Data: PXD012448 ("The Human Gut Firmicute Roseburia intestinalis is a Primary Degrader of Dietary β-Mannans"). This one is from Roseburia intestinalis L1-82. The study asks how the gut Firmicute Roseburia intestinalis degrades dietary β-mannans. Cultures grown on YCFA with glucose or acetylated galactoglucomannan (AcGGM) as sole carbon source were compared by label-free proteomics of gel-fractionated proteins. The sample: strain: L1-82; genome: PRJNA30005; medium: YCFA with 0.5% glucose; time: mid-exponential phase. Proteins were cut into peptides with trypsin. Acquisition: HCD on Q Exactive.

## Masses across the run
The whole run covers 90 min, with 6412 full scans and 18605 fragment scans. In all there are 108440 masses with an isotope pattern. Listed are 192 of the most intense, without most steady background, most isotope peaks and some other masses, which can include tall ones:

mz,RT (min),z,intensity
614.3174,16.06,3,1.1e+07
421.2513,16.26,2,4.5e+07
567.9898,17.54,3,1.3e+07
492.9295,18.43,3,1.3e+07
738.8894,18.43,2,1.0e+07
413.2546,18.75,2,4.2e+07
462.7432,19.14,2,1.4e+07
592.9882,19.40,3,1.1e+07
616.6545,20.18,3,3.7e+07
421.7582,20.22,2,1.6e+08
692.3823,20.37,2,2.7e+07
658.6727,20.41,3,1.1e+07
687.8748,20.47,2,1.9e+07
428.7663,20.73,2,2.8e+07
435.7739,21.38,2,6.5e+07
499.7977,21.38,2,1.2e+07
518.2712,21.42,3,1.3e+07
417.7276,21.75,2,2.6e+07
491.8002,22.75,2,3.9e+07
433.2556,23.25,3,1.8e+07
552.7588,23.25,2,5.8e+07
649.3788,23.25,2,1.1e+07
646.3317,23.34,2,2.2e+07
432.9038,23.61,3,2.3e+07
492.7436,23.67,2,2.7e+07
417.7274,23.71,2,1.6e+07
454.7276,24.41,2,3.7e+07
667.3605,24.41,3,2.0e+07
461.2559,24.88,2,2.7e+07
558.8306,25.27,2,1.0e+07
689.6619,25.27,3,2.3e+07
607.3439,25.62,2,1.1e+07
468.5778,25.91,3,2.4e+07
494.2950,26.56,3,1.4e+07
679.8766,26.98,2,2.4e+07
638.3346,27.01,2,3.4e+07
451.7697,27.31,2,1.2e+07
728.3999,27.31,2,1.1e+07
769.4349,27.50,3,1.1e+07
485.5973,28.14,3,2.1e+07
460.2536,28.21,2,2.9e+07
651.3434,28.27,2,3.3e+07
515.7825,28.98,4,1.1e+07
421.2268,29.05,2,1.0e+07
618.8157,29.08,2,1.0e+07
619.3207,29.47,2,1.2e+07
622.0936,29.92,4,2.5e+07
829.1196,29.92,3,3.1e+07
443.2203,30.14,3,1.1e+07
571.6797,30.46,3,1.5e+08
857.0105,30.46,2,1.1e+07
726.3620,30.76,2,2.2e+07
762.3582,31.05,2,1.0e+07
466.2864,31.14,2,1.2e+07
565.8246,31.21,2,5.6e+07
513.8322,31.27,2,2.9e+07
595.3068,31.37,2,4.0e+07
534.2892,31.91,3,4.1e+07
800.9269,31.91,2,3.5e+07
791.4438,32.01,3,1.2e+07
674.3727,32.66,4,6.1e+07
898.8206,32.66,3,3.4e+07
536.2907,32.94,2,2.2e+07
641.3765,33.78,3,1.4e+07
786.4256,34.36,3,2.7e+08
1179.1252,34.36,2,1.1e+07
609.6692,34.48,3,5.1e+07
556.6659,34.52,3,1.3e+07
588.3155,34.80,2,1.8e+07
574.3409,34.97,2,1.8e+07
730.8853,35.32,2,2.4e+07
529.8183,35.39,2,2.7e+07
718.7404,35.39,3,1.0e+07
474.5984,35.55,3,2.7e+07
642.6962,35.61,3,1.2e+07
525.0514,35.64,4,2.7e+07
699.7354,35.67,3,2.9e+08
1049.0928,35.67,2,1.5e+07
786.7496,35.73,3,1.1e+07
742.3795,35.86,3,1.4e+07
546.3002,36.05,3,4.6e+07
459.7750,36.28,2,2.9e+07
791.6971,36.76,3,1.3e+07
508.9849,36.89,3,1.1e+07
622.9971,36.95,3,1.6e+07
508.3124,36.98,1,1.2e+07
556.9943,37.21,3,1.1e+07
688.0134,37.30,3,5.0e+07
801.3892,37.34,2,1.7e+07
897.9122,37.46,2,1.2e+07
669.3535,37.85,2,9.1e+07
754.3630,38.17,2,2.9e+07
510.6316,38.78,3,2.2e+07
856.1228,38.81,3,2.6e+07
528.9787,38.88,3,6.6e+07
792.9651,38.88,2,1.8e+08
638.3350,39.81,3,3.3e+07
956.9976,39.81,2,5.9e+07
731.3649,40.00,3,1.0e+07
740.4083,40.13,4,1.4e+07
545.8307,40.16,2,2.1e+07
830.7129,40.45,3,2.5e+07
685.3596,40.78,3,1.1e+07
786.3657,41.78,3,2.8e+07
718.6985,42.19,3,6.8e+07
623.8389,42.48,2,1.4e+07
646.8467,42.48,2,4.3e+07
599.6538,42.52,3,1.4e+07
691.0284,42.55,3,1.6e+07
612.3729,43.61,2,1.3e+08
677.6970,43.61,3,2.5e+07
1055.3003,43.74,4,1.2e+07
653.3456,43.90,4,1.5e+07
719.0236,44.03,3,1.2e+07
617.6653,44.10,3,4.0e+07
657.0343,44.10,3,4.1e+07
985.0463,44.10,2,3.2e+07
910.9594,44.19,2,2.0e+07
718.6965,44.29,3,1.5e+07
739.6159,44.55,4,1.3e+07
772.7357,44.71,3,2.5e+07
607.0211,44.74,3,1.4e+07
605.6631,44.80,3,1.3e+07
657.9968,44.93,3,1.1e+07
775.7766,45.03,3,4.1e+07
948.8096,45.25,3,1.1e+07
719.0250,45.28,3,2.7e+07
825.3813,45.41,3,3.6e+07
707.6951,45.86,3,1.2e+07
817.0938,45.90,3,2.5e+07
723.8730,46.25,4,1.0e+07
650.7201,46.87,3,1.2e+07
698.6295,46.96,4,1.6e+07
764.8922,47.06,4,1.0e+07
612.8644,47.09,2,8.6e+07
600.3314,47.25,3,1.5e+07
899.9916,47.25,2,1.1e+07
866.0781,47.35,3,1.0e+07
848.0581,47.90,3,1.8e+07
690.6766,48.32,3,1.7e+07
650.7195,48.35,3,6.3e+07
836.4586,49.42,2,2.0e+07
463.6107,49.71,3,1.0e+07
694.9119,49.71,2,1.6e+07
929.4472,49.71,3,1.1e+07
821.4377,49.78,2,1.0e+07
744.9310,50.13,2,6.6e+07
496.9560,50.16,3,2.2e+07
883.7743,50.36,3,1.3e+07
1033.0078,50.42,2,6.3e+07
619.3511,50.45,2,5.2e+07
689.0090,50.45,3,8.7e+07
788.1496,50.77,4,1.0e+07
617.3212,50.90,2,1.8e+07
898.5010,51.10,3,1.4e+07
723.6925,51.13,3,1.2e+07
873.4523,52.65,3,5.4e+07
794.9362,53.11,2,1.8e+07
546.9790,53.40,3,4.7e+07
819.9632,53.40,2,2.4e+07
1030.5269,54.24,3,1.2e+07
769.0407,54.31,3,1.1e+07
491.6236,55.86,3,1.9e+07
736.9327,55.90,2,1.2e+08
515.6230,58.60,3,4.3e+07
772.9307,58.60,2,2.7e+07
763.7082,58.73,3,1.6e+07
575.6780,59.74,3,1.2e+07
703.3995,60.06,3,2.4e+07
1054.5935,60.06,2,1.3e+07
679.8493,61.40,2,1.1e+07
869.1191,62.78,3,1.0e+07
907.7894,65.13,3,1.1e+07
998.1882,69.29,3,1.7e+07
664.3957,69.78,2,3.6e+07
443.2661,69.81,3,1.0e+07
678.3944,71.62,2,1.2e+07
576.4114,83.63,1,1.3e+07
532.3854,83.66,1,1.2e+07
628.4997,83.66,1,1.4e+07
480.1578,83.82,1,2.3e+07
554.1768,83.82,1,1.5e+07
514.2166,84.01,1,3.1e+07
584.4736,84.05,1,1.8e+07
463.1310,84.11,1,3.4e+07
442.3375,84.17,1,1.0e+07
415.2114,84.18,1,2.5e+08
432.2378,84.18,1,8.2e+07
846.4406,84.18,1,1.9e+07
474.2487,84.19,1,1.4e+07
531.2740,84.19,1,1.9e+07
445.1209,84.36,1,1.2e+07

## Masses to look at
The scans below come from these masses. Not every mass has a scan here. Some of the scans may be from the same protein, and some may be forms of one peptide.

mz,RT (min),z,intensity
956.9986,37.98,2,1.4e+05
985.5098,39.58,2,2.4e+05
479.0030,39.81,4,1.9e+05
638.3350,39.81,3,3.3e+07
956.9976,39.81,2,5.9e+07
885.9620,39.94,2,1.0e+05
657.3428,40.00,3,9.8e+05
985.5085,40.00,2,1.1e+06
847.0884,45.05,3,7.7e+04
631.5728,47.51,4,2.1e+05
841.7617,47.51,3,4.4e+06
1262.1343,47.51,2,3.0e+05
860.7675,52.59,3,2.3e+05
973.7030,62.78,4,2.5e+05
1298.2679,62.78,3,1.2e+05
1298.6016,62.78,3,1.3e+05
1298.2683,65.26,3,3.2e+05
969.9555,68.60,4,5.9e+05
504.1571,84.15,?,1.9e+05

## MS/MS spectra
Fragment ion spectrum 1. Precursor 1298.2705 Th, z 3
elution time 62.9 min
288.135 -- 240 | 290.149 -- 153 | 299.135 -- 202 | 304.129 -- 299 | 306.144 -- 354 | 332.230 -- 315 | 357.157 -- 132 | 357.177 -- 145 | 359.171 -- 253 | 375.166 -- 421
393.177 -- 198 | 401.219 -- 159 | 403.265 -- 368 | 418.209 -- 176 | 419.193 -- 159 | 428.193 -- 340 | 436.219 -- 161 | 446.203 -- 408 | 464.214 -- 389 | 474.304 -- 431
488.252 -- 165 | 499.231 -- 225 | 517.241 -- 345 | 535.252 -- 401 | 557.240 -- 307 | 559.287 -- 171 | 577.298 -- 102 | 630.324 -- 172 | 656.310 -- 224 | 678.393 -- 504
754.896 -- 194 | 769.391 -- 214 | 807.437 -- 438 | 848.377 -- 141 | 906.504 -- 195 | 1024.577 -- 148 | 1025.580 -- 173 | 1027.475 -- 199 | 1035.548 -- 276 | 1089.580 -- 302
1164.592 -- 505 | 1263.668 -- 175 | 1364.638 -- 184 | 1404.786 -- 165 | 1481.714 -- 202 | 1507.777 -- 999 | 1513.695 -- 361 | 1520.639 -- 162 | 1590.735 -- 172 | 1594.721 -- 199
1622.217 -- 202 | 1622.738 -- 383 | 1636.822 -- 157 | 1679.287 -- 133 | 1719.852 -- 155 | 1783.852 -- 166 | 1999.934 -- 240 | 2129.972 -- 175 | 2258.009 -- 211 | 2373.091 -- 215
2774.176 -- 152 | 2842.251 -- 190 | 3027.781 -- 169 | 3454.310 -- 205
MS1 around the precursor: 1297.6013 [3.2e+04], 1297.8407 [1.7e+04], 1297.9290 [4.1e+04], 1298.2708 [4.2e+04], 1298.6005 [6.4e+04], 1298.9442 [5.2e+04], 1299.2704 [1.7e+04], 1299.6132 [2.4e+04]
Leading candidate: AASSFALGC[Carbamidomethyl]PAMGAEVLEESEM[Oxidation]EPFVEEVEGFAAGKK via the M+2 peak
Estimated probability: 98%
Protein: Flavodoxin (ROSINTL182_08617, C7GFB2)
Annotation:
y3 +GKK: 332.23
y4 +A: 403.27
y5 +A: 474.30
y7 +GF: 678.39
y8 +E: 807.44
y9 +V: 906.50
y10 +E: 1035.55
y11 +E: 1164.59
y12 +V: 1263.67
y14 +PF: 1507.78
y15 +E: 1636.82
y16 +M[Oxidation]: 1783.85
y18 +SE: 1999.93
y20 +EE: 2258.01
y28++: 1513.70
y30++ +GC[Carbamidomethyl]: 1622.22
b5: 464.21
b6 +A: 535.25
y16-CH4SO: 1719.85
y28-CH4SO++: 1481.71
b4-H2O: 299.14
b5-H2O: 446.20
b6-H2O: 517.24
b7-H2O: 630.32
a5: 436.22
int SFA-H2O: 288.14
int FAA: 290.15
int SFA: 306.14
int PAMG: 357.16
int GAEV: 357.18
int ASSF: 393.18
int LGC[Carbamidomethyl]P: 428.19
int PAMGAE: 557.24

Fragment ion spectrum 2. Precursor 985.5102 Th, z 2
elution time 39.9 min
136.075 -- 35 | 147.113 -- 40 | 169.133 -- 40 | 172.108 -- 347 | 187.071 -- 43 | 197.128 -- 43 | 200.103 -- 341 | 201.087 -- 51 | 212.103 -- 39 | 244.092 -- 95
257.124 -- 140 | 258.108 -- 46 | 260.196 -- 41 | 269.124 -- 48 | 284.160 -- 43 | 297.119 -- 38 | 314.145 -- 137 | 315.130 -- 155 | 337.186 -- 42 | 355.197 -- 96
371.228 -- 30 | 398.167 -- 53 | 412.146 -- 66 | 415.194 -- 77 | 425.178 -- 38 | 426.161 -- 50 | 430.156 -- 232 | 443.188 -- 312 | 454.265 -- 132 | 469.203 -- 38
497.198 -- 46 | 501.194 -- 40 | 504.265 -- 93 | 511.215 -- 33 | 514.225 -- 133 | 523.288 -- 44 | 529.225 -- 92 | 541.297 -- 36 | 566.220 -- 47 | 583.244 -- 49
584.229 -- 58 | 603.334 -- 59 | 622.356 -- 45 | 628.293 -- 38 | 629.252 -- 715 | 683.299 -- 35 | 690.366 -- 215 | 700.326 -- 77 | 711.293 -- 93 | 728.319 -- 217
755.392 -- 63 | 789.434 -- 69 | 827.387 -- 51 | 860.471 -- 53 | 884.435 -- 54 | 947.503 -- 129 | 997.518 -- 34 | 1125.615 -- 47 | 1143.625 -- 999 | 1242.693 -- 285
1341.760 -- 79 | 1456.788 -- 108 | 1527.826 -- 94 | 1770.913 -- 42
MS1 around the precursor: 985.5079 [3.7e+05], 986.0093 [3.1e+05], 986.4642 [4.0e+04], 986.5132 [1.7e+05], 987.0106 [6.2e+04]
Leading candidate: [Carbamidomethyl]-AAGGEADVVPVSAVSVDELK
Estimated probability: 70%
Protein: Flavodoxin (ROSINTL182_08617, C7GFB2), if the peptide is right
Annotation:
y1 +K: 147.11
y2 +L: 260.20
y4 +DE: 504.27
y5 +V: 603.33
y6 +S: 690.37
y7 +V: 789.43
y8 +A: 860.47
y9 +S: 947.50
y11 +PV: 1143.63
y12 +V: 1242.69
y13 +V: 1341.76
y14 +D: 1456.79
y15 +A: 1527.83
y18 +GGE: 1770.91
b2 +[Carbamidomethyl]-AA: 200.10
b3 +G: 257.12
b4 +G: 314.15
b5 +E: 443.19
b6 +A: 514.23
b7 +D: 629.25
b8 +V: 728.32
b9 +V: 827.39
y3-H2O: 371.23
y11-H2O: 1125.62
b5-H2O: 425.18
a2: 172.11
a5: 415.19
a8: 700.33
int VP-CO: 169.13
int GE: 187.07
int VP: 197.13
int EA: 201.09
int GGE: 244.09
int GEA: 258.11
int PVS: 284.16
int AGGE: 315.13
int PVSA: 355.20
int PVSAV: 454.27
int PVSAVS: 541.30

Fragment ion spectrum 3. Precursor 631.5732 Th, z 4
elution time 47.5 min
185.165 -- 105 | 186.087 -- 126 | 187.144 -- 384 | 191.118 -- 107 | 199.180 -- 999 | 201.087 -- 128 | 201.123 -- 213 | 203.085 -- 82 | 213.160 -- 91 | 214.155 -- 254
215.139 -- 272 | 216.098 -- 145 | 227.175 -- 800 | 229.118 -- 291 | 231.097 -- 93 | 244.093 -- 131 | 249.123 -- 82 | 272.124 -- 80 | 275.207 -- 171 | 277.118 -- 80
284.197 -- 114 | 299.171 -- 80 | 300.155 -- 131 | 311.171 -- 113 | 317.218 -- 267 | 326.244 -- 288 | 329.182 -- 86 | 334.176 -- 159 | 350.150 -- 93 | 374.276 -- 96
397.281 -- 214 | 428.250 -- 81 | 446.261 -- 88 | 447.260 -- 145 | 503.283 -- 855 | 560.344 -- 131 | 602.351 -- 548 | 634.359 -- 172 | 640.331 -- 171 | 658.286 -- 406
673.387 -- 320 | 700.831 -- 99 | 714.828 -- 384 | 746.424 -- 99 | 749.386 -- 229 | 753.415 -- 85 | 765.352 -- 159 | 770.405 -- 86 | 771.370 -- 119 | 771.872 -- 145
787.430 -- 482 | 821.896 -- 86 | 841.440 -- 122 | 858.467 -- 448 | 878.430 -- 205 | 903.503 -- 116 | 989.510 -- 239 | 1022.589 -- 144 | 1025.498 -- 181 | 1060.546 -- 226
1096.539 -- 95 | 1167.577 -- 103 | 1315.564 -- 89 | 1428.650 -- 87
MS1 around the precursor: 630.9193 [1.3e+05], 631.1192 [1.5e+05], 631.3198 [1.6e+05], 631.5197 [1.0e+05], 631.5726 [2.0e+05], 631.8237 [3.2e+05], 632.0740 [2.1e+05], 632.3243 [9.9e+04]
Leading candidate: IIVAYWSQTGNTEAMANAVGEGIK
Estimated probability: 99%
Protein: Flavodoxin (ROSINTL182_08617, C7GFB2)
Annotation:
y3 +GIK: 317.22
y4 +E: 446.26
y5 +G: 503.28
y6 +V: 602.35
y7 +A: 673.39
y8 +N: 787.43
y9 +A: 858.47
y10 +M: 989.51
y11 +A: 1060.55
b2 +II: 227.18
b3 +V: 326.24
b4 +A: 397.28
b5 +Y: 560.34
b6 +W: 746.42
y4-H2O: 428.25
y8-NH3: 770.41
y9-NH3: 841.44
a2: 199.18
int IV-CO: 185.17
int AN: 186.09
int EA: 201.09
int AM: 203.09
int IV: 213.16
int SQ: 216.10
int TE: 231.10
int GEG: 244.09
int IVA: 284.20
int EGI: 300.16
int VAY: 334.18
int YW: 350.15
int IVAY: 447.26

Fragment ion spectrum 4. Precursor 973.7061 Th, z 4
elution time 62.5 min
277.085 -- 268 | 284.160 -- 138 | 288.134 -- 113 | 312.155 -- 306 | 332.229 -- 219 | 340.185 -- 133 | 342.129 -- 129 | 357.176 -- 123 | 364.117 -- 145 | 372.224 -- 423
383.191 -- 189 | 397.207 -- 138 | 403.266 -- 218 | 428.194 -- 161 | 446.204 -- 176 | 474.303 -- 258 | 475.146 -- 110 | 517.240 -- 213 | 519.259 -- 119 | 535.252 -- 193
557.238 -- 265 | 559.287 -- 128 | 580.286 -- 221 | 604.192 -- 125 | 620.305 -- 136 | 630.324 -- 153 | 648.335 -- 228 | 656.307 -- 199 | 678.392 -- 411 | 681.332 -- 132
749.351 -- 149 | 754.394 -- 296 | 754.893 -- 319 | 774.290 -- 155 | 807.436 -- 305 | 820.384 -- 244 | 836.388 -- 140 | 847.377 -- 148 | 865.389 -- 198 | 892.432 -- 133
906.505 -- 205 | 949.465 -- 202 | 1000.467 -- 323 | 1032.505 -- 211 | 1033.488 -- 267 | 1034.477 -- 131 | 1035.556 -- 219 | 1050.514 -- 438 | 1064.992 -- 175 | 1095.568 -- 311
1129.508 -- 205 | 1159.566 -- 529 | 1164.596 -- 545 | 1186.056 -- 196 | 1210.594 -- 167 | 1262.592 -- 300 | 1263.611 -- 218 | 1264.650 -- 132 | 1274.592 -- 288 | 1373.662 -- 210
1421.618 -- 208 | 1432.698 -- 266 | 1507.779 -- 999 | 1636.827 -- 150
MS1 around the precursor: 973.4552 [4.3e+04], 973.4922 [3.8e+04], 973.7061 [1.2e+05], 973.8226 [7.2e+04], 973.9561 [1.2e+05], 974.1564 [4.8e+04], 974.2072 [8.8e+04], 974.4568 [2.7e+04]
Leading candidate: AASSFALGC[Carbamidomethyl]PAMGAEVLEESEM[Oxidation]EPFVEEVEGFAAGKK via the M+1 peak
Estimated probability: 99%
Protein: Flavodoxin (ROSINTL182_08617, C7GFB2)
Annotation:
y3 +GKK: 332.23
y4 +A: 403.27
y5 +A: 474.30
y7 +GF: 678.39
y8 +E: 807.44
y9 +V: 906.51
y10 +E: 1035.56
y11 +E: 1164.60
y14 +PFV: 1507.78
y14++: 754.39
y15 +E: 1636.83
y16++ +M[Oxidation]: 892.43
y18++ +SE: 1000.47
y19++ +E: 1064.99
y20++ +E: 1129.51
y21++ +L: 1186.06
b6: 535.25
b7 +L: 648.34
b9 +GC[Carbamidomethyl]: 865.39
b15: 1421.62
b5-H2O: 446.20
b6-H2O: 517.24
b7-H2O: 630.32
b9-H2O: 847.38
int EM[Oxidation]: 277.09
int GAEV: 357.18
int SEM[Oxidation]: 364.12
int LGC[Carbamidomethyl]P: 428.19
int PAMGAE: 557.24
y14++ isotope: 754.89

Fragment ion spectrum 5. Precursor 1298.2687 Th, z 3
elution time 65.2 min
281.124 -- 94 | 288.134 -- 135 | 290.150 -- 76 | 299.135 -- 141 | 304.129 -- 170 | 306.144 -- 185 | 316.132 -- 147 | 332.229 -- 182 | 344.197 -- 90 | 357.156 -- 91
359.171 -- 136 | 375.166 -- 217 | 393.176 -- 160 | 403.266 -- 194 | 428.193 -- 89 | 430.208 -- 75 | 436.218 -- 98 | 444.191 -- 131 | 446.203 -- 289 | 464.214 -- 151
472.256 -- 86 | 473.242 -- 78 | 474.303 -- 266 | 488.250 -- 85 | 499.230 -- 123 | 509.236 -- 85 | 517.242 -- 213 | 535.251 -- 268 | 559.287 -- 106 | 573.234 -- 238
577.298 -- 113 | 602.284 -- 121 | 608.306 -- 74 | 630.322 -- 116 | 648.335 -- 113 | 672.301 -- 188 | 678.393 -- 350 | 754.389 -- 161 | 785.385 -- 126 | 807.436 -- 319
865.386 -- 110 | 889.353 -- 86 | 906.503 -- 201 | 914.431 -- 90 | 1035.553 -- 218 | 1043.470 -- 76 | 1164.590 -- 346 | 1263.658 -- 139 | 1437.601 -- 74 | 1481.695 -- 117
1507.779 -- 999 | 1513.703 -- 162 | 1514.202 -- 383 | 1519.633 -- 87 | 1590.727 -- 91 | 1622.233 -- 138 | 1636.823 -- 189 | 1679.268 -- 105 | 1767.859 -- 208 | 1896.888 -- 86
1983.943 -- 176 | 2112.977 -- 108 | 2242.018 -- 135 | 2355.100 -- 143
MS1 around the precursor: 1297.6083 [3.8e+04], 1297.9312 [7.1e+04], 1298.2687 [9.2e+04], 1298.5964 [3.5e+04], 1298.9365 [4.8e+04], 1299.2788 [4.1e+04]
Leading candidate: AASSFALGC[Carbamidomethyl]PAM[Oxidation]GAEVLEESEMEPFVEEVEGFAAGKK via the M+2 peak
Estimated probability: 99%
Protein: Flavodoxin (ROSINTL182_08617, C7GFB2)
Annotation:
y3 +GKK: 332.23
y4 +A: 403.27
y5 +A: 474.30
y7 +GF: 678.39
y8 +E: 807.44
y9 +V: 906.50
y10 +E: 1035.55
y11 +E: 1164.59
y12 +V: 1263.66
y14 +PF: 1507.78
y14++: 754.39
y15 +E: 1636.82
y16 +M: 1767.86
y17 +E: 1896.89
y18 +S: 1983.94
y19 +E: 2112.98
y20 +E: 2242.02
y21 +L: 2355.10
y28++: 1513.70
y30++ +GC[Carbamidomethyl]: 1622.23
b5: 464.21
b6 +A: 535.25
b7 +L: 648.34
b9 +GC[Carbamidomethyl]: 865.39
b15: 1437.60
y28-CH4SO++: 1481.70
b4-H2O: 299.14
b5-H2O: 446.20
b6-H2O: 517.24
b7-H2O: 630.32
a5: 436.22
int SFA-H2O: 288.13
int FAA: 290.15
int SFA: 306.14
int PAM[Oxidation]: 316.13
int PFV: 344.20
int ASSF: 393.18
int LGC[Carbamidomethyl]P: 428.19
int PAM[Oxidation]GA: 444.19
int EPFV: 473.24
int PAM[Oxidation]GAE: 573.23
int PFVEE: 602.28
y28++ isotope: 1514.20

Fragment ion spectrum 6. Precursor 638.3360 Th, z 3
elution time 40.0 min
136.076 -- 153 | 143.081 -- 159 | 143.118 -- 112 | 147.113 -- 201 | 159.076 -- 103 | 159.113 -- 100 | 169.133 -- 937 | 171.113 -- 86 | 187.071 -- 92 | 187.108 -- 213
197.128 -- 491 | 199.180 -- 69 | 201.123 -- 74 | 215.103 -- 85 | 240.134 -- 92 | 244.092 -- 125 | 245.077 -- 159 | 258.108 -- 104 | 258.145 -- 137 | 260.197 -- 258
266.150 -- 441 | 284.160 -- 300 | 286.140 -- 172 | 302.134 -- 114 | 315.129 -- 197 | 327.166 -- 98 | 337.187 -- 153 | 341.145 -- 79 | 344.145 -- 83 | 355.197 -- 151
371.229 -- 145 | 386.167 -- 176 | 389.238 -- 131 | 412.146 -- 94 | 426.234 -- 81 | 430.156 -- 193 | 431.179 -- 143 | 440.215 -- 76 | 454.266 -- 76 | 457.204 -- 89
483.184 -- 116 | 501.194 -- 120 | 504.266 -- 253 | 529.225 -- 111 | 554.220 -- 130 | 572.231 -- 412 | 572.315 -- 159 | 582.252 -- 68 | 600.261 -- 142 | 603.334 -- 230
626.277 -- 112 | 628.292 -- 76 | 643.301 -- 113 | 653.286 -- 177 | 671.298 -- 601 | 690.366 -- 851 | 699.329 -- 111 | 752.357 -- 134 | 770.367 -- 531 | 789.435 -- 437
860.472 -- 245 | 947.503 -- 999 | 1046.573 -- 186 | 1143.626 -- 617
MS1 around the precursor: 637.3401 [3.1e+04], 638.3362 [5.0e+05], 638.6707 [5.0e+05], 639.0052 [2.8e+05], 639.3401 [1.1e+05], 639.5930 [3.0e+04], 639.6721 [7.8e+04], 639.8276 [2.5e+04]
Leading candidate: AAGGEADVVPVSAVSVDELK
Estimated probability: 99%
Protein: Flavodoxin (ROSINTL182_08617, C7GFB2)
Annotation:
y1 +K: 147.11
y2 +L: 260.20
y3 +E: 389.24
y4 +D: 504.27
y5 +V: 603.33
y6 +S: 690.37
y7 +V: 789.44
y8 +A: 860.47
y9 +S: 947.50
y10 +V: 1046.57
y11 +P: 1143.63
y11++: 572.32
b2 +AA: 143.08
b5 +GGE: 386.17
b6 +A: 457.20
b7 +D: 572.23
b8 +V: 671.30
b9 +V: 770.37
y3-H2O: 371.23
b7-H2O: 554.22
b8-H2O: 653.29
b9-H2O: 752.36
a8: 643.30
int AV-CO: 143.12
int SA: 159.08
int VS-CO: 159.11
int VP-CO: 169.13
int AV: 171.11
int GE: 187.07
int VS: 187.11
int VP: 197.13
int DV: 215.10
int VSA-H2O: 240.13
int GGE: 244.09
int DE: 245.08
int GEA: 258.11
int VSA: 258.15
int PVS-H2O: 266.15
int PVS: 284.16
int ADV: 286.14
int SVD: 302.13
int AGGE: 315.13
int VDE: 344.15
int PVSA: 355.20
int SVDE: 431.18
int PVSAV: 454.27

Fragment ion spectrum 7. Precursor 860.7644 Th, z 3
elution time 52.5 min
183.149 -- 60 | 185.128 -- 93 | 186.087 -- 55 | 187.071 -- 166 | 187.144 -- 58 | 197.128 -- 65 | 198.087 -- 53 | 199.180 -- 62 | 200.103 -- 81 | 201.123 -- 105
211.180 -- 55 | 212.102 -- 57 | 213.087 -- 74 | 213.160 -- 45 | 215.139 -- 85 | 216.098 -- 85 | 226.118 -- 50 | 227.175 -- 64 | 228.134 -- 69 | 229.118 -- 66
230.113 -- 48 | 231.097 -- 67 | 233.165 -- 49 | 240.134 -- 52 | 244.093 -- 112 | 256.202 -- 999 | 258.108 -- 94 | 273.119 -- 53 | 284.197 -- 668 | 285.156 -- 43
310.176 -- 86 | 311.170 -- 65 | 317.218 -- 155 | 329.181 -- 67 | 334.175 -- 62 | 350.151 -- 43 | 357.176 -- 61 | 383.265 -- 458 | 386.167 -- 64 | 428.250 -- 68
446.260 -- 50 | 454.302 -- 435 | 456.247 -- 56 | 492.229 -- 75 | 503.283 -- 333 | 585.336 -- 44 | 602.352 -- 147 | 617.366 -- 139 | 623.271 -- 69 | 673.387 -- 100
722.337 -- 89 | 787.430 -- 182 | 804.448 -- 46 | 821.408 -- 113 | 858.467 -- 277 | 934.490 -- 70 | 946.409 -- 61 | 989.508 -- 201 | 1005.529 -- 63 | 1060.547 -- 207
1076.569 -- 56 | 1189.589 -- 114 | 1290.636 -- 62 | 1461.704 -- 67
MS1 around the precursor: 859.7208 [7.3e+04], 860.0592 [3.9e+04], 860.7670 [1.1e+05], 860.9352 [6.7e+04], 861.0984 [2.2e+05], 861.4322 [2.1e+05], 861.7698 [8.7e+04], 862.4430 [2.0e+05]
Relative to scan 3, this peptide measures about 57.01 Da heavier. The peaks in common include that scan's y4, y5, y6, y7, y8, y9, y10 and y11. Shifted by that mass: scan 3's b5 to 617.37.
Leading candidate: [Carbamidomethyl]-IIVAYWSQTGNTEAMANAVGEGIK
Estimated probability: 75%
Protein: Flavodoxin (ROSINTL182_08617, C7GFB2), if the peptide is right
Annotation:
y3 +GIK: 317.22
y4 +E: 446.26
y5 +G: 503.28
y6 +V: 602.35
y7 +A: 673.39
y8 +N: 787.43
y9 +A: 858.47
y10 +M: 989.51
y11 +A: 1060.55
y12 +E: 1189.59
y15 +GNT: 1461.70
b2 +[Carbamidomethyl]-II: 284.20
b3 +V: 383.27
b4 +A: 454.30
b5 +Y: 617.37
b11: 1290.64
y4-H2O: 428.25
a2: 256.20
int AN: 186.09
int GE: 187.07
int SQ-H2O: 198.09
int QT-H2O: 212.10
int TE-H2O: 213.09
int IV: 213.16
int SQ: 216.10
int AVG: 228.13
int QT: 230.11
int TE: 231.10
int GEG: 244.09
int TGN: 273.12
int NAV: 285.16
int VAY: 334.18
int YW: 350.15
int AVGE: 357.18

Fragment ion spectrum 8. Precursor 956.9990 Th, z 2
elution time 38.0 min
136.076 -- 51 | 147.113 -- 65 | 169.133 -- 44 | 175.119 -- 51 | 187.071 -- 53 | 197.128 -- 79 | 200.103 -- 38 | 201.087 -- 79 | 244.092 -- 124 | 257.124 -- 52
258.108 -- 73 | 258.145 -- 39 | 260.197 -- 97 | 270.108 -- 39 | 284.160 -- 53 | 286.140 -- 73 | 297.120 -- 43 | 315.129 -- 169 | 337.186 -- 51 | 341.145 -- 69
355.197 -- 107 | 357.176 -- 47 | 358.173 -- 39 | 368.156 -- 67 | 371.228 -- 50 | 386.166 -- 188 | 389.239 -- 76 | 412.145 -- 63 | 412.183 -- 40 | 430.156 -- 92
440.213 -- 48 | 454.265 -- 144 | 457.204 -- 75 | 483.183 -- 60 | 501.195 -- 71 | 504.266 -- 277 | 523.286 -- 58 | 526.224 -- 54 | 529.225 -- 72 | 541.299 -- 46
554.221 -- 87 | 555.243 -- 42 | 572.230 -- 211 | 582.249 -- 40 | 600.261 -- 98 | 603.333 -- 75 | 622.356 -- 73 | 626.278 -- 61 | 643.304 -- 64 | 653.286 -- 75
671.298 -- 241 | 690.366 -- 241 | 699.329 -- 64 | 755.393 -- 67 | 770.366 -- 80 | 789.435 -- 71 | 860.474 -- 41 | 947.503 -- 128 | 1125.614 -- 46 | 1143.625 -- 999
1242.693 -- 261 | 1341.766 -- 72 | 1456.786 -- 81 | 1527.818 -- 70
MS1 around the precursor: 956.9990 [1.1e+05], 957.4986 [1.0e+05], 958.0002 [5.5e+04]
The same neutral mass as scan 6, in a different charge state, but 2 min earlier. Shared peaks include that scan's y3, y4, y5, y6, y7, y8, y9 and y11.
Leading candidate: AAGGEADVVPVSAVSVDELK
Estimated probability: 99%
Protein: Flavodoxin (ROSINTL182_08617, C7GFB2)
Annotation:
y1 +K: 147.11
y2 +L: 260.20
y3 +E: 389.24
y4 +D: 504.27
y5 +V: 603.33
y6 +S: 690.37
y7 +V: 789.44
y8 +A: 860.47
y9 +S: 947.50
y11 +PV: 1143.63
y12 +V: 1242.69
y13 +V: 1341.77
y14 +D: 1456.79
y15 +A: 1527.82
b3 +AAG: 200.10
b4 +G: 257.12
b5 +E: 386.17
b6 +A: 457.20
b7 +D: 572.23
b8 +V: 671.30
b9 +V: 770.37
y3-H2O: 371.23
y11-H2O: 1125.61
b5-H2O: 368.16
b7-H2O: 554.22
b8-H2O: 653.29
a5: 358.17
a8: 643.30
int VP-CO: 169.13
int GE: 187.07
int VP: 197.13
int EA: 201.09
int GGE: 244.09
int GEA: 258.11
int VSA: 258.15
int PVS: 284.16
int ADV: 286.14
int AGGE: 315.13
int PVSA: 355.20
int PVSAV: 454.27
int PVSAVS: 541.30

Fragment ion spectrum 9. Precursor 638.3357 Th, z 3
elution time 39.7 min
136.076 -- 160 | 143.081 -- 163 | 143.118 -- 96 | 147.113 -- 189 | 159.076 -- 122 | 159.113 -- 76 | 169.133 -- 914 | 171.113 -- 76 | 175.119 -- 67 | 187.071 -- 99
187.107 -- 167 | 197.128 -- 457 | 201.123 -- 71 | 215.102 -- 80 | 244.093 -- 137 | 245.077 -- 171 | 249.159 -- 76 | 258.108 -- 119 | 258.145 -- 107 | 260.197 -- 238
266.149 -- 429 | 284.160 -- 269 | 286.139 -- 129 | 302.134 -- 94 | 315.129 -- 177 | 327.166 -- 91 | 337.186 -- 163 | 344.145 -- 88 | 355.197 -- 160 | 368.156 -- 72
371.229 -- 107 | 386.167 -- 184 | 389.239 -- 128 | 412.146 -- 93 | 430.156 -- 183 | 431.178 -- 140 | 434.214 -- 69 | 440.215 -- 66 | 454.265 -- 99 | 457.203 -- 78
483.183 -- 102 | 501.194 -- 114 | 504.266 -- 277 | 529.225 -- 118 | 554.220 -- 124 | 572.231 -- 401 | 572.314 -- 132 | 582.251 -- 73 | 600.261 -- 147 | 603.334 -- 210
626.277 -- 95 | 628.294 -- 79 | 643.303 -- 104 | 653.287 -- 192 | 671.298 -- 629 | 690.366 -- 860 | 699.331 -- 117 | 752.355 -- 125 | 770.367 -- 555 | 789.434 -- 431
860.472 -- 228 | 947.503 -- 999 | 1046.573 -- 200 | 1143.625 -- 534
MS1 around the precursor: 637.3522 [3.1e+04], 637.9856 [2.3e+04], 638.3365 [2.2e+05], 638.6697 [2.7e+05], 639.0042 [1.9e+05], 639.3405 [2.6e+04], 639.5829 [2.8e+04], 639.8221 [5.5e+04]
The same precursor as scan 6 and at about the same time. The peaks in common include scan 6's y5, y6, y7, y8, y9, y10, y11 and y11++.
Leading candidate: AAGGEADVVPVSAVSVDELK
Estimated probability: 99%
Protein: Flavodoxin (ROSINTL182_08617, C7GFB2)
Annotation:
y1 +K: 147.11
y2 +L: 260.20
y3 +E: 389.24
y4 +D: 504.27
y5 +V: 603.33
y6 +S: 690.37
y7 +V: 789.43
y8 +A: 860.47
y9 +S: 947.50
y10 +V: 1046.57
y11 +P: 1143.63
y11++: 572.31
b2 +AA: 143.08
b5 +GGE: 386.17
b6 +A: 457.20
b7 +D: 572.23
b8 +V: 671.30
b9 +V: 770.37
y3-H2O: 371.23
b5-H2O: 368.16
b7-H2O: 554.22
b8-H2O: 653.29
b9-H2O: 752.36
a8: 643.30
int AV-CO: 143.12
int SA: 159.08
int VS-CO: 159.11
int VP-CO: 169.13
int AV: 171.11
int GE: 187.07
int VS: 187.11
int VP: 197.13
int DV: 215.10
int GGE: 244.09
int DE: 245.08
int GEA: 258.11
int VSA: 258.15
int PVS-H2O: 266.15
int PVS: 284.16
int ADV: 286.14
int SVD: 302.13
int AGGE: 315.13
int VDE: 344.15
int PVSA: 355.20
int SVDE: 431.18
int PVSAV: 454.27

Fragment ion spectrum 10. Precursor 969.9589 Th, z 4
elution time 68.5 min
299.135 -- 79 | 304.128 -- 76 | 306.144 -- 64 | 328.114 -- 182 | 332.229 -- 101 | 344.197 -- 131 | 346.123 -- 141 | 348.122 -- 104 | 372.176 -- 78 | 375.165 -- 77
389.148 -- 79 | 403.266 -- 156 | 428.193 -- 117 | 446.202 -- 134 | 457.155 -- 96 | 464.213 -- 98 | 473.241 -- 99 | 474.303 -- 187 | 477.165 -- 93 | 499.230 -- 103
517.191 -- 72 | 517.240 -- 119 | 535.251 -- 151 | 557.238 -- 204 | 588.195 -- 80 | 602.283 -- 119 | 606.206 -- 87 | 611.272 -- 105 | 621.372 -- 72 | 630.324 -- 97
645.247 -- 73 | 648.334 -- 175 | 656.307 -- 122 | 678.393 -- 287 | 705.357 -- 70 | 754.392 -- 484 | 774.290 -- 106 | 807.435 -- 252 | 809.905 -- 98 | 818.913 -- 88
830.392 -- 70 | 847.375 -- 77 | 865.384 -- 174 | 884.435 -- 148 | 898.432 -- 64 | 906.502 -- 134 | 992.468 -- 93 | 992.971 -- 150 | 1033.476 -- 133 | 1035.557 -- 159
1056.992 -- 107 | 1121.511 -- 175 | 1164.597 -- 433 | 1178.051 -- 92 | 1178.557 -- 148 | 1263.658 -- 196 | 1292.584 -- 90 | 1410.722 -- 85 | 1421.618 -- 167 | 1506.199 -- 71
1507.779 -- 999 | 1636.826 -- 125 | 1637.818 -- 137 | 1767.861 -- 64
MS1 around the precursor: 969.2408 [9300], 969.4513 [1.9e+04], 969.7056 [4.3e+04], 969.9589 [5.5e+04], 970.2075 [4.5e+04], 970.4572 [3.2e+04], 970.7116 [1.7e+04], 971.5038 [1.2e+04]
Leading candidate: AASSFALGC[Carbamidomethyl]PAMGAEVLEESEMEPFVEEVEGFAAGKK via the M+2 peak
Estimated probability: 99%
Protein: Flavodoxin (ROSINTL182_08617, C7GFB2)
Annotation:
y3 +GKK: 332.23
y4 +A: 403.27
y5 +A: 474.30
y6 +F: 621.37
y7 +G: 678.39
y8 +E: 807.44
y9 +V: 906.50
y11 +EE: 1164.60
y12 +V: 1263.66
y13 +F: 1410.72
y14 +P: 1507.78
y14++: 754.39
y15 +E: 1636.83
y15++: 818.91
y16 +M: 1767.86
y16++: 884.44
y18++ +SE: 992.47
y19++ +E: 1056.99
y20++ +E: 1121.51
y21++ +L: 1178.05
b5: 464.21
b6 +A: 535.25
b7 +L: 648.33
b8 +G: 705.36
b9 +C[Carbamidomethyl]: 865.38
b11 +PA: 1033.48
b14 +MGA: 1292.58
b15 +E: 1421.62
y15-H2O++: 809.91
b4-H2O: 299.14
b5-H2O: 446.20
b6-H2O: 517.24
b7-H2O: 630.32
b9-H2O: 847.38
int SFA: 306.14
int EES-H2O: 328.11
int PFV: 344.20
int EES: 346.12
int SEM: 348.12
int LEE: 372.18
int MGAE: 389.15
int LGC[Carbamidomethyl]P: 428.19
int EPFV: 473.24
int ESEM: 477.17
int PAMGAE: 557.24
int PFVEE: 602.28
y18++ isotope: 992.97
y21++ isotope: 1178.56
y15 isotope: 1637.82

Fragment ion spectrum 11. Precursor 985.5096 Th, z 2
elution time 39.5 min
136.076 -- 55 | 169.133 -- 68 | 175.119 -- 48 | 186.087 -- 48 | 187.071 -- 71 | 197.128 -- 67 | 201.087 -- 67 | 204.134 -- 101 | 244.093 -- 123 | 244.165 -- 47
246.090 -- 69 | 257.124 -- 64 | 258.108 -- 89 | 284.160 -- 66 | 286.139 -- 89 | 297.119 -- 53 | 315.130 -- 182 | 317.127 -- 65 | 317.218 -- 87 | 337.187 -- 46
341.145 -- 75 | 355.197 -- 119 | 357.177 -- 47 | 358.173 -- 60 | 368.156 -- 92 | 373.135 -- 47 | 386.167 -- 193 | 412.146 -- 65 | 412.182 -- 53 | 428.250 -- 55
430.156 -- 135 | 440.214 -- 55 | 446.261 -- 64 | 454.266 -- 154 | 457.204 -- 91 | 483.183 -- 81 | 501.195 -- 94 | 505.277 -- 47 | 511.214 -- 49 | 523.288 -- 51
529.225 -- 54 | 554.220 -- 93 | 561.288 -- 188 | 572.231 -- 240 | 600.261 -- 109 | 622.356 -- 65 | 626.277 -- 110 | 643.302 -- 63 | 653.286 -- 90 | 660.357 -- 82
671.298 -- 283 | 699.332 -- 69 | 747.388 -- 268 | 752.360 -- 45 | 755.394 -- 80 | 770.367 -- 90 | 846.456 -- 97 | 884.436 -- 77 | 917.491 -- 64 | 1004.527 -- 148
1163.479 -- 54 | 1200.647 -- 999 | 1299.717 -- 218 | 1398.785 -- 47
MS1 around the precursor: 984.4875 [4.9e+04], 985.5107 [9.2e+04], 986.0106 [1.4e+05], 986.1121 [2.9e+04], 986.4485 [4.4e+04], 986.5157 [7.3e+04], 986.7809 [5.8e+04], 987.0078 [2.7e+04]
Leading candidate: unidentified

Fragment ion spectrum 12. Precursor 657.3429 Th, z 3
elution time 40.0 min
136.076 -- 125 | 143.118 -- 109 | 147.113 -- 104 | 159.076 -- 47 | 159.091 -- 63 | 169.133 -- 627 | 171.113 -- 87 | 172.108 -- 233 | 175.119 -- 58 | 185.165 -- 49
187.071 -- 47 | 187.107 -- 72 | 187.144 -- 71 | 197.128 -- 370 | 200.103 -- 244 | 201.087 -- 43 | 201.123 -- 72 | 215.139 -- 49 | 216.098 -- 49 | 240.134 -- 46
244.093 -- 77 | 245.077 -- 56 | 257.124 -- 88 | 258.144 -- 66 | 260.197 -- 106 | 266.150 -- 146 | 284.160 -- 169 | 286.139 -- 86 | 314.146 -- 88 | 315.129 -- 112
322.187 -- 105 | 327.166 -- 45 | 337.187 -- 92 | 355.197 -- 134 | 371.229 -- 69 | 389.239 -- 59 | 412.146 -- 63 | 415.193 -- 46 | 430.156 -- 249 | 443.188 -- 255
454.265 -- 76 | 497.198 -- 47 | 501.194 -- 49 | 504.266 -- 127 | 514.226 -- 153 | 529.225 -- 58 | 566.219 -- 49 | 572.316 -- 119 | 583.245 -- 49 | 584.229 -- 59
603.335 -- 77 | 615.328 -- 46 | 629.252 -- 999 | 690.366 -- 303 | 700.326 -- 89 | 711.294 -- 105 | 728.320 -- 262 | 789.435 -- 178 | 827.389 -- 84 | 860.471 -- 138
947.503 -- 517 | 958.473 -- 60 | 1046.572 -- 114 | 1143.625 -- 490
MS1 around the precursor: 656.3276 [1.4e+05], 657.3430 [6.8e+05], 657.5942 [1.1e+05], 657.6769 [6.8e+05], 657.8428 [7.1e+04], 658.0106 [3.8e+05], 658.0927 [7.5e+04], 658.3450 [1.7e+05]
Relative to scan 6, this peptide measures about 57.02 Da heavier. Shared peaks include scan 6's y5, y6, y7, y8, y9, y10, y11 and y11++. Shifted by that mass: that scan's b2 to 200.10, b5 to 443.19, b6 to 514.23, b7 to 629.25, b8 to 728.32.
Leading candidate: [Carbamidomethyl]-AAGGEADVVPVSAVSVDELK
Estimated probability: 70%
Protein: Flavodoxin (ROSINTL182_08617, C7GFB2), if the peptide is right
Annotation:
y1 +K: 147.11
y2 +L: 260.20
y3 +E: 389.24
y4 +D: 504.27
y5 +V: 603.34
y6 +S: 690.37
y7 +V: 789.44
y8 +A: 860.47
y9 +S: 947.50
y10 +V: 1046.57
y11 +P: 1143.63
y11++: 572.32
b2 +[Carbamidomethyl]-AA: 200.10
b3 +G: 257.12
b4 +G: 314.15
b5 +E: 443.19
b6 +A: 514.23
b7 +D: 629.25
b8 +V: 728.32
b9 +V: 827.39
y3-H2O: 371.23
a2: 172.11
a5: 415.19
a8: 700.33
int AV-CO: 143.12
int SA: 159.08
int VP-CO: 169.13
int AV: 171.11
int GE: 187.07
int VS: 187.11
int VP: 197.13
int EA: 201.09
int VSA-H2O: 240.13
int GGE: 244.09
int DE: 245.08
int VSA: 258.14
int PVS-H2O: 266.15
int PVS: 284.16
int ADV: 286.14
int AGGE: 315.13
int PVSA: 355.20
int PVSAV: 454.27

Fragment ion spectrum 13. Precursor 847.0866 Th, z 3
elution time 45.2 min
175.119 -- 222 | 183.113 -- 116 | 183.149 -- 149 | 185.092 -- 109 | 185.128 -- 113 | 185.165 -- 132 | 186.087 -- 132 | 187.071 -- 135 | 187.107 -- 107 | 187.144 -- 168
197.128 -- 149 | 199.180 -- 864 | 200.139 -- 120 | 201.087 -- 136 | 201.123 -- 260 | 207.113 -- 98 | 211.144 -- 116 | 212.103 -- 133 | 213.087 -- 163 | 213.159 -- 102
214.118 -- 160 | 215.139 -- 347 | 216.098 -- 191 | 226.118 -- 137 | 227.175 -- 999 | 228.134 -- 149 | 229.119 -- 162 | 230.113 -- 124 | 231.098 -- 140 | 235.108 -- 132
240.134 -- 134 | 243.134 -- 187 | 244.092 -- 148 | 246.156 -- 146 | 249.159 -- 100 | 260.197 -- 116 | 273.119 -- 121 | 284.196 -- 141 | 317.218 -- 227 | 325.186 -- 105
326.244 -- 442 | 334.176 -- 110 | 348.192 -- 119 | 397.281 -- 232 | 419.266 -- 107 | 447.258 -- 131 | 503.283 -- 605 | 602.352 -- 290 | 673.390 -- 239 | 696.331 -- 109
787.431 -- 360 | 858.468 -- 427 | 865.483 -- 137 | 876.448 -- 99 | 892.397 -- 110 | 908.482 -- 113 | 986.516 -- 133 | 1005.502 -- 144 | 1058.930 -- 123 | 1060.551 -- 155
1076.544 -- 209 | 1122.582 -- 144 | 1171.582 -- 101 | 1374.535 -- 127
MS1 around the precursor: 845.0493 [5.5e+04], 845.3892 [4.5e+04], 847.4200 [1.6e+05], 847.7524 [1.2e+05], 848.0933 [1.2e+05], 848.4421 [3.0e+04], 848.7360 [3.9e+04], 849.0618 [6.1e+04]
Compared with scan 3, this peptide measures about 15.97 Da heavier. Shared peaks include that scan's b3, b4, y3, y5, y6, y7, y8 and y9. Moved by the same mass: that scan's y10 to 1005.50, y11 to 1076.54.
Leading candidate: IIVAYWSQTGNTEAM[Oxidation]ANAVGEGIK
Estimated probability: 99%
Protein: Flavodoxin (ROSINTL182_08617, C7GFB2)
Annotation:
y2 +IK: 260.20
y3 +G: 317.22
y5 +GE: 503.28
y6 +V: 602.35
y7 +A: 673.39
y8 +N: 787.43
y9 +A: 858.47
y10 +M[Oxidation]: 1005.50
y11 +A: 1076.54
b2 +II: 227.18
b3 +V: 326.24
b4 +A: 397.28
a2: 199.18
int IV-CO: 185.17
int AN: 186.09
int GE: 187.07
int EA: 201.09
int AY-CO: 207.11
int QT-H2O: 212.10
int TE-H2O: 213.09
int IV: 213.16
int SQ: 216.10
int AVG: 228.13
int QT: 230.11
int TE: 231.10
int AY: 235.11
int GEG: 244.09
int TGN: 273.12
int IVA: 284.20
int VAY: 334.18
int IVAY: 447.26

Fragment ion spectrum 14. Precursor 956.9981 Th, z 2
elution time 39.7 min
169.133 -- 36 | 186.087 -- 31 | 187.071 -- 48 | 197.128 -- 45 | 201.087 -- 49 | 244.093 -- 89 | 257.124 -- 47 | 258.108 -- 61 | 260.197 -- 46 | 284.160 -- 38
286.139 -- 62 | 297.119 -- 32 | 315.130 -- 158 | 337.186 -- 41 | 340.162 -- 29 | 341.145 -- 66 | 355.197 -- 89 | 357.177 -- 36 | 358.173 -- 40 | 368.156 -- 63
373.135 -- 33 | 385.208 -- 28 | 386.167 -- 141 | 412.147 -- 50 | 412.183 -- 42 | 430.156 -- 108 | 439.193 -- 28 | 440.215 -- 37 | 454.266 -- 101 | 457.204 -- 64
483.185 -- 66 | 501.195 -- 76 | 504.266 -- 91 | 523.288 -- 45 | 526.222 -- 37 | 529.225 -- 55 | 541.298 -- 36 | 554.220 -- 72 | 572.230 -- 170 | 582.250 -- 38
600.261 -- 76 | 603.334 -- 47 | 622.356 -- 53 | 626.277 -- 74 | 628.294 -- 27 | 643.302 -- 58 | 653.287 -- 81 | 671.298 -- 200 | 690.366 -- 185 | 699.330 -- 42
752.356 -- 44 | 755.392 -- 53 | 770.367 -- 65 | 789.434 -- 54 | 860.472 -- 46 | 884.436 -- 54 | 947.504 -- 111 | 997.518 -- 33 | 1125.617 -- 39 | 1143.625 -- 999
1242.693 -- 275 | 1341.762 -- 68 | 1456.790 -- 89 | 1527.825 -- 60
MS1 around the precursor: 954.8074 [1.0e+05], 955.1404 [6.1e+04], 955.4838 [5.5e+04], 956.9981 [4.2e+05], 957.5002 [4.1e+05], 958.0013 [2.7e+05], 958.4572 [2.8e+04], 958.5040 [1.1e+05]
The same precursor as scan 8, but 2 min later. Shared peaks include that scan's y7, y8, y9, y11, y12, y13, y14 and y15.
Leading candidate: AAGGEADVVPVSAVSVDELK
Estimated probability: 99%
Protein: Flavodoxin (ROSINTL182_08617, C7GFB2)
Annotation:
y2 +LK: 260.20
y4 +DE: 504.27
y5 +V: 603.33
y6 +S: 690.37
y7 +V: 789.43
y8 +A: 860.47
y9 +S: 947.50
y11 +PV: 1143.63
y12 +V: 1242.69
y13 +V: 1341.76
y14 +D: 1456.79
y15 +A: 1527.83
b4: 257.12
b5 +E: 386.17
b6 +A: 457.20
b7 +D: 572.23
b8 +V: 671.30
b9 +V: 770.37
y11-H2O: 1125.62
b5-H2O: 368.16
b6-H2O: 439.19
b7-H2O: 554.22
b8-H2O: 653.29
b9-H2O: 752.36
a5: 358.17
a8: 643.30
int VP-CO: 169.13
int AGG: 186.09
int GE: 187.07
int VP: 197.13
int EA: 201.09
int GGE: 244.09
int GEA: 258.11
int PVS: 284.16
int ADV: 286.14
int AGGE: 315.13
int PVSA: 355.20
int GEAD: 373.14
int ADVV: 385.21
int PVSAV: 454.27
int PVSAVS: 541.30

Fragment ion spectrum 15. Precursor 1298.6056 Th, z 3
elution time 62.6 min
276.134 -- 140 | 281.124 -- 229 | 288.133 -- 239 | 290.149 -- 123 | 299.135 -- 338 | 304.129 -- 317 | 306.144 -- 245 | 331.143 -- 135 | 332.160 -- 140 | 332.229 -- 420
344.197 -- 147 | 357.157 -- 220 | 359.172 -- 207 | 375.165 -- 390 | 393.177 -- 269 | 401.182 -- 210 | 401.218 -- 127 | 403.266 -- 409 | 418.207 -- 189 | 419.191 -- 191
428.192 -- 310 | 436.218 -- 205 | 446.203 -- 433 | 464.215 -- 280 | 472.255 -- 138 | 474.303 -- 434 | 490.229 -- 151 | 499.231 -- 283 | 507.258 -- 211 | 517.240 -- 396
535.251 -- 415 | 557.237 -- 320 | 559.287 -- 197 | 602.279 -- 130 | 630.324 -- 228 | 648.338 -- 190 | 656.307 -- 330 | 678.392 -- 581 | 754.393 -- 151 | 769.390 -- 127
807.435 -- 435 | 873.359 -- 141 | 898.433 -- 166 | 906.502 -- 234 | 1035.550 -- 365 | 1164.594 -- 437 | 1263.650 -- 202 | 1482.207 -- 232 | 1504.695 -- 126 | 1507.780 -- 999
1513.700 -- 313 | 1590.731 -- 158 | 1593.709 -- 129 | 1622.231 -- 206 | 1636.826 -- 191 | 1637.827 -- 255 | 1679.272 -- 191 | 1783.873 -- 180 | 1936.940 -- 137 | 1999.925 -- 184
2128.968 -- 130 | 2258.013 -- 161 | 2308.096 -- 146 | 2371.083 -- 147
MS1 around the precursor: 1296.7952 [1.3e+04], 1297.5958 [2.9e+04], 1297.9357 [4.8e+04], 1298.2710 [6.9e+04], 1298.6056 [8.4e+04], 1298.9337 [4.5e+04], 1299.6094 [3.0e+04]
Leading candidate: AASSFALGC[Carbamidomethyl]PAMGAEVLEESEM[Oxidation]EPFVEEVEGFAAGKK via the M+3 peak
Estimated probability: 99%
Protein: Flavodoxin (ROSINTL182_08617, C7GFB2)
Annotation:
y3 +GKK: 332.23
y4 +A: 403.27
y5 +A: 474.30
y7 +GF: 678.39
y8 +E: 807.44
y9 +V: 906.50
y10 +E: 1035.55
y11 +E: 1164.59
y12 +V: 1263.65
y14 +PF: 1507.78
y14++: 754.39
y15 +E: 1636.83
y16 +M[Oxidation]: 1783.87
y18 +SE: 1999.93
y19 +E: 2128.97
y20 +E: 2258.01
y21 +L: 2371.08
y28++: 1513.70
y29++ +C[Carbamidomethyl]: 1593.71
y30++ +G: 1622.23
b5: 464.22
b6 +A: 535.25
b7 +L: 648.34
y28-H2O++: 1504.70
b4-H2O: 299.14
b5-H2O: 446.20
b6-H2O: 517.24
b7-H2O: 630.32
a5: 436.22
a6: 507.26
int GFA: 276.13
int SFA-H2O: 288.13
int FAA: 290.15
int SFA: 306.14
int LGC[Carbamidomethyl]: 331.14
int PFV: 344.20
int PAMG: 357.16
int ASSF: 393.18
int PAMGAE: 557.24
int PFVEE: 602.28
y15 isotope: 1637.83

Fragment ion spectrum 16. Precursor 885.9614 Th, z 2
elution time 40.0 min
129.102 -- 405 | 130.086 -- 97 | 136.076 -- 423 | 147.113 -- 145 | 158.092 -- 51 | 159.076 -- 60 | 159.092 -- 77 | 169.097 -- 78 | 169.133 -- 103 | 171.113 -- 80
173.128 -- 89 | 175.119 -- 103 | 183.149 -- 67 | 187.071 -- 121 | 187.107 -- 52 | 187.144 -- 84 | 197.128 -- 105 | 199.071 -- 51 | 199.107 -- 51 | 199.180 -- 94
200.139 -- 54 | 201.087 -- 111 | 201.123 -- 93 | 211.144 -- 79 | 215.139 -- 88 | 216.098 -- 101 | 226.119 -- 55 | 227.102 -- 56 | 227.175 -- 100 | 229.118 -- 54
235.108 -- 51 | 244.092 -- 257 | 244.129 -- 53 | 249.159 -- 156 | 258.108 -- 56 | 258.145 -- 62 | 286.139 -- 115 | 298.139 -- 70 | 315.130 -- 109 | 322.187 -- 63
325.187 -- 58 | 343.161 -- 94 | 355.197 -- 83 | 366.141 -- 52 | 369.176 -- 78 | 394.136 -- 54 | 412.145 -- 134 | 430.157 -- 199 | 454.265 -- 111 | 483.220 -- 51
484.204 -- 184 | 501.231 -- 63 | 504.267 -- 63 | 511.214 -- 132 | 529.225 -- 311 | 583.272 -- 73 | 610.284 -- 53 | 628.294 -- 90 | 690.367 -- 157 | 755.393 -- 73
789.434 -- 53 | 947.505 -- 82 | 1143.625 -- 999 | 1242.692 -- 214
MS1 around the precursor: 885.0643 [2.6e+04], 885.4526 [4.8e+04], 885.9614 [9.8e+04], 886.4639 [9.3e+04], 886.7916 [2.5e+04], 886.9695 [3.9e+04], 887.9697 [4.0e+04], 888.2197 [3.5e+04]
Against scan 14, the neutral mass is about 142.07 Da lighter. Shared peaks include scan 14's y4, y6, y7, y9, y11 and y12. Shifted by that mass: scan 14's b5 to 244.09 (b3 here), b6 to 315.13 (b4 here), b7 to 430.16 (b5 here), b8 to 529.23 (b6 here), b9 to 628.29 (b7 here).
Leading candidate: GGEADVVPVSAVSVDELK
Estimated probability: 99%
Protein: Flavodoxin (ROSINTL182_08617, C7GFB2)
Annotation:
y1 +K: 147.11
y4 +DEL: 504.27
y6 +SV: 690.37
y7 +V: 789.43
y9 +SA: 947.51
y11 +PV: 1143.63
y12 +V: 1242.69
b3 +GGE: 244.09
b4 +A: 315.13
b5 +D: 430.16
b6 +V: 529.23
b7 +V: 628.29
y1-H2O: 129.10
y1-NH3: 130.09
b5-H2O: 412.15
b6-H2O: 511.21
b7-H2O: 610.28
a3: 216.10
a6: 501.23
int SA: 159.08
int VS-H2O: 169.10
int VP-CO: 169.13
int AV: 171.11
int GE: 187.07
int VS: 187.11
int VP: 197.13
int EA: 201.09
int GEA: 258.11
int VSA: 258.15
int ADV: 286.14
int PVSA: 355.20
int PVSAV: 454.27

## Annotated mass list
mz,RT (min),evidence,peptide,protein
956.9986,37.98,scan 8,AAGGEADVVPVSAVSVDELK,Flavodoxin (C7GFB2)
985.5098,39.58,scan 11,no label,-
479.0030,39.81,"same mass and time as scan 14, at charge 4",AAGGEADVVPVSAVSVDELK,Flavodoxin (C7GFB2)
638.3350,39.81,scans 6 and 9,AAGGEADVVPVSAVSVDELK,Flavodoxin (C7GFB2)
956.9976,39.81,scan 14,AAGGEADVVPVSAVSVDELK,Flavodoxin (C7GFB2)
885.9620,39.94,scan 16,GGEADVVPVSAVSVDELK,Flavodoxin (C7GFB2)
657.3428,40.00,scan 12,[Carbamidomethyl]-AAGGEADVVPVSAVSVDELK (uncertain),"Flavodoxin (C7GFB2), if the peptide is right"
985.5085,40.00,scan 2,[Carbamidomethyl]-AAGGEADVVPVSAVSVDELK (uncertain),"Flavodoxin (C7GFB2), if the peptide is right"
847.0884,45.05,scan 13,IIVAYWSQTGNTEAM[Oxidation]ANAVGEGIK,Flavodoxin (C7GFB2)
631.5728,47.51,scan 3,IIVAYWSQTGNTEAMANAVGEGIK,Flavodoxin (C7GFB2)
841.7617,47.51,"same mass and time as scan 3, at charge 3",IIVAYWSQTGNTEAMANAVGEGIK,Flavodoxin (C7GFB2)
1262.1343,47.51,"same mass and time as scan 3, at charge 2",IIVAYWSQTGNTEAMANAVGEGIK,Flavodoxin (C7GFB2)
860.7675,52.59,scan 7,[Carbamidomethyl]-IIVAYWSQTGNTEAMANAVGEGIK (uncertain),"Flavodoxin (C7GFB2), if the peptide is right"
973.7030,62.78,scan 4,AASSFALGC[Carbamidomethyl]PAMGAEVLEESEM[Oxidation]EPFVEEVEGFAAGKK via the M+1 peak,Flavodoxin (C7GFB2)
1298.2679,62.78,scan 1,AASSFALGC[Carbamidomethyl]PAMGAEVLEESEM[Oxidation]EPFVEEVEGFAAGKK via the M+2 peak,Flavodoxin (C7GFB2)
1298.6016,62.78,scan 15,AASSFALGC[Carbamidomethyl]PAMGAEVLEESEM[Oxidation]EPFVEEVEGFAAGKK via the M+3 peak,Flavodoxin (C7GFB2)
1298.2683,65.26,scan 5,AASSFALGC[Carbamidomethyl]PAM[Oxidation]GAEVLEESEMEPFVEEVEGFAAGKK via the M+2 peak,Flavodoxin (C7GFB2)
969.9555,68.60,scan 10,AASSFALGC[Carbamidomethyl]PAMGAEVLEESEMEPFVEEVEGFAAGKK via the M+2 peak,Flavodoxin (C7GFB2)
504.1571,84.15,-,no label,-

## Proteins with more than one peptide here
- Scans 1, 3, 4, 5, 6, 8, 9, 10, 13, 14, 15 and 16: 4 peptides of Flavodoxin (ROSINTL182_08617, C7GFB2). These scans cover residues 15-95 of its 152 residues. Scans 2, 7 and 12 may belong here too.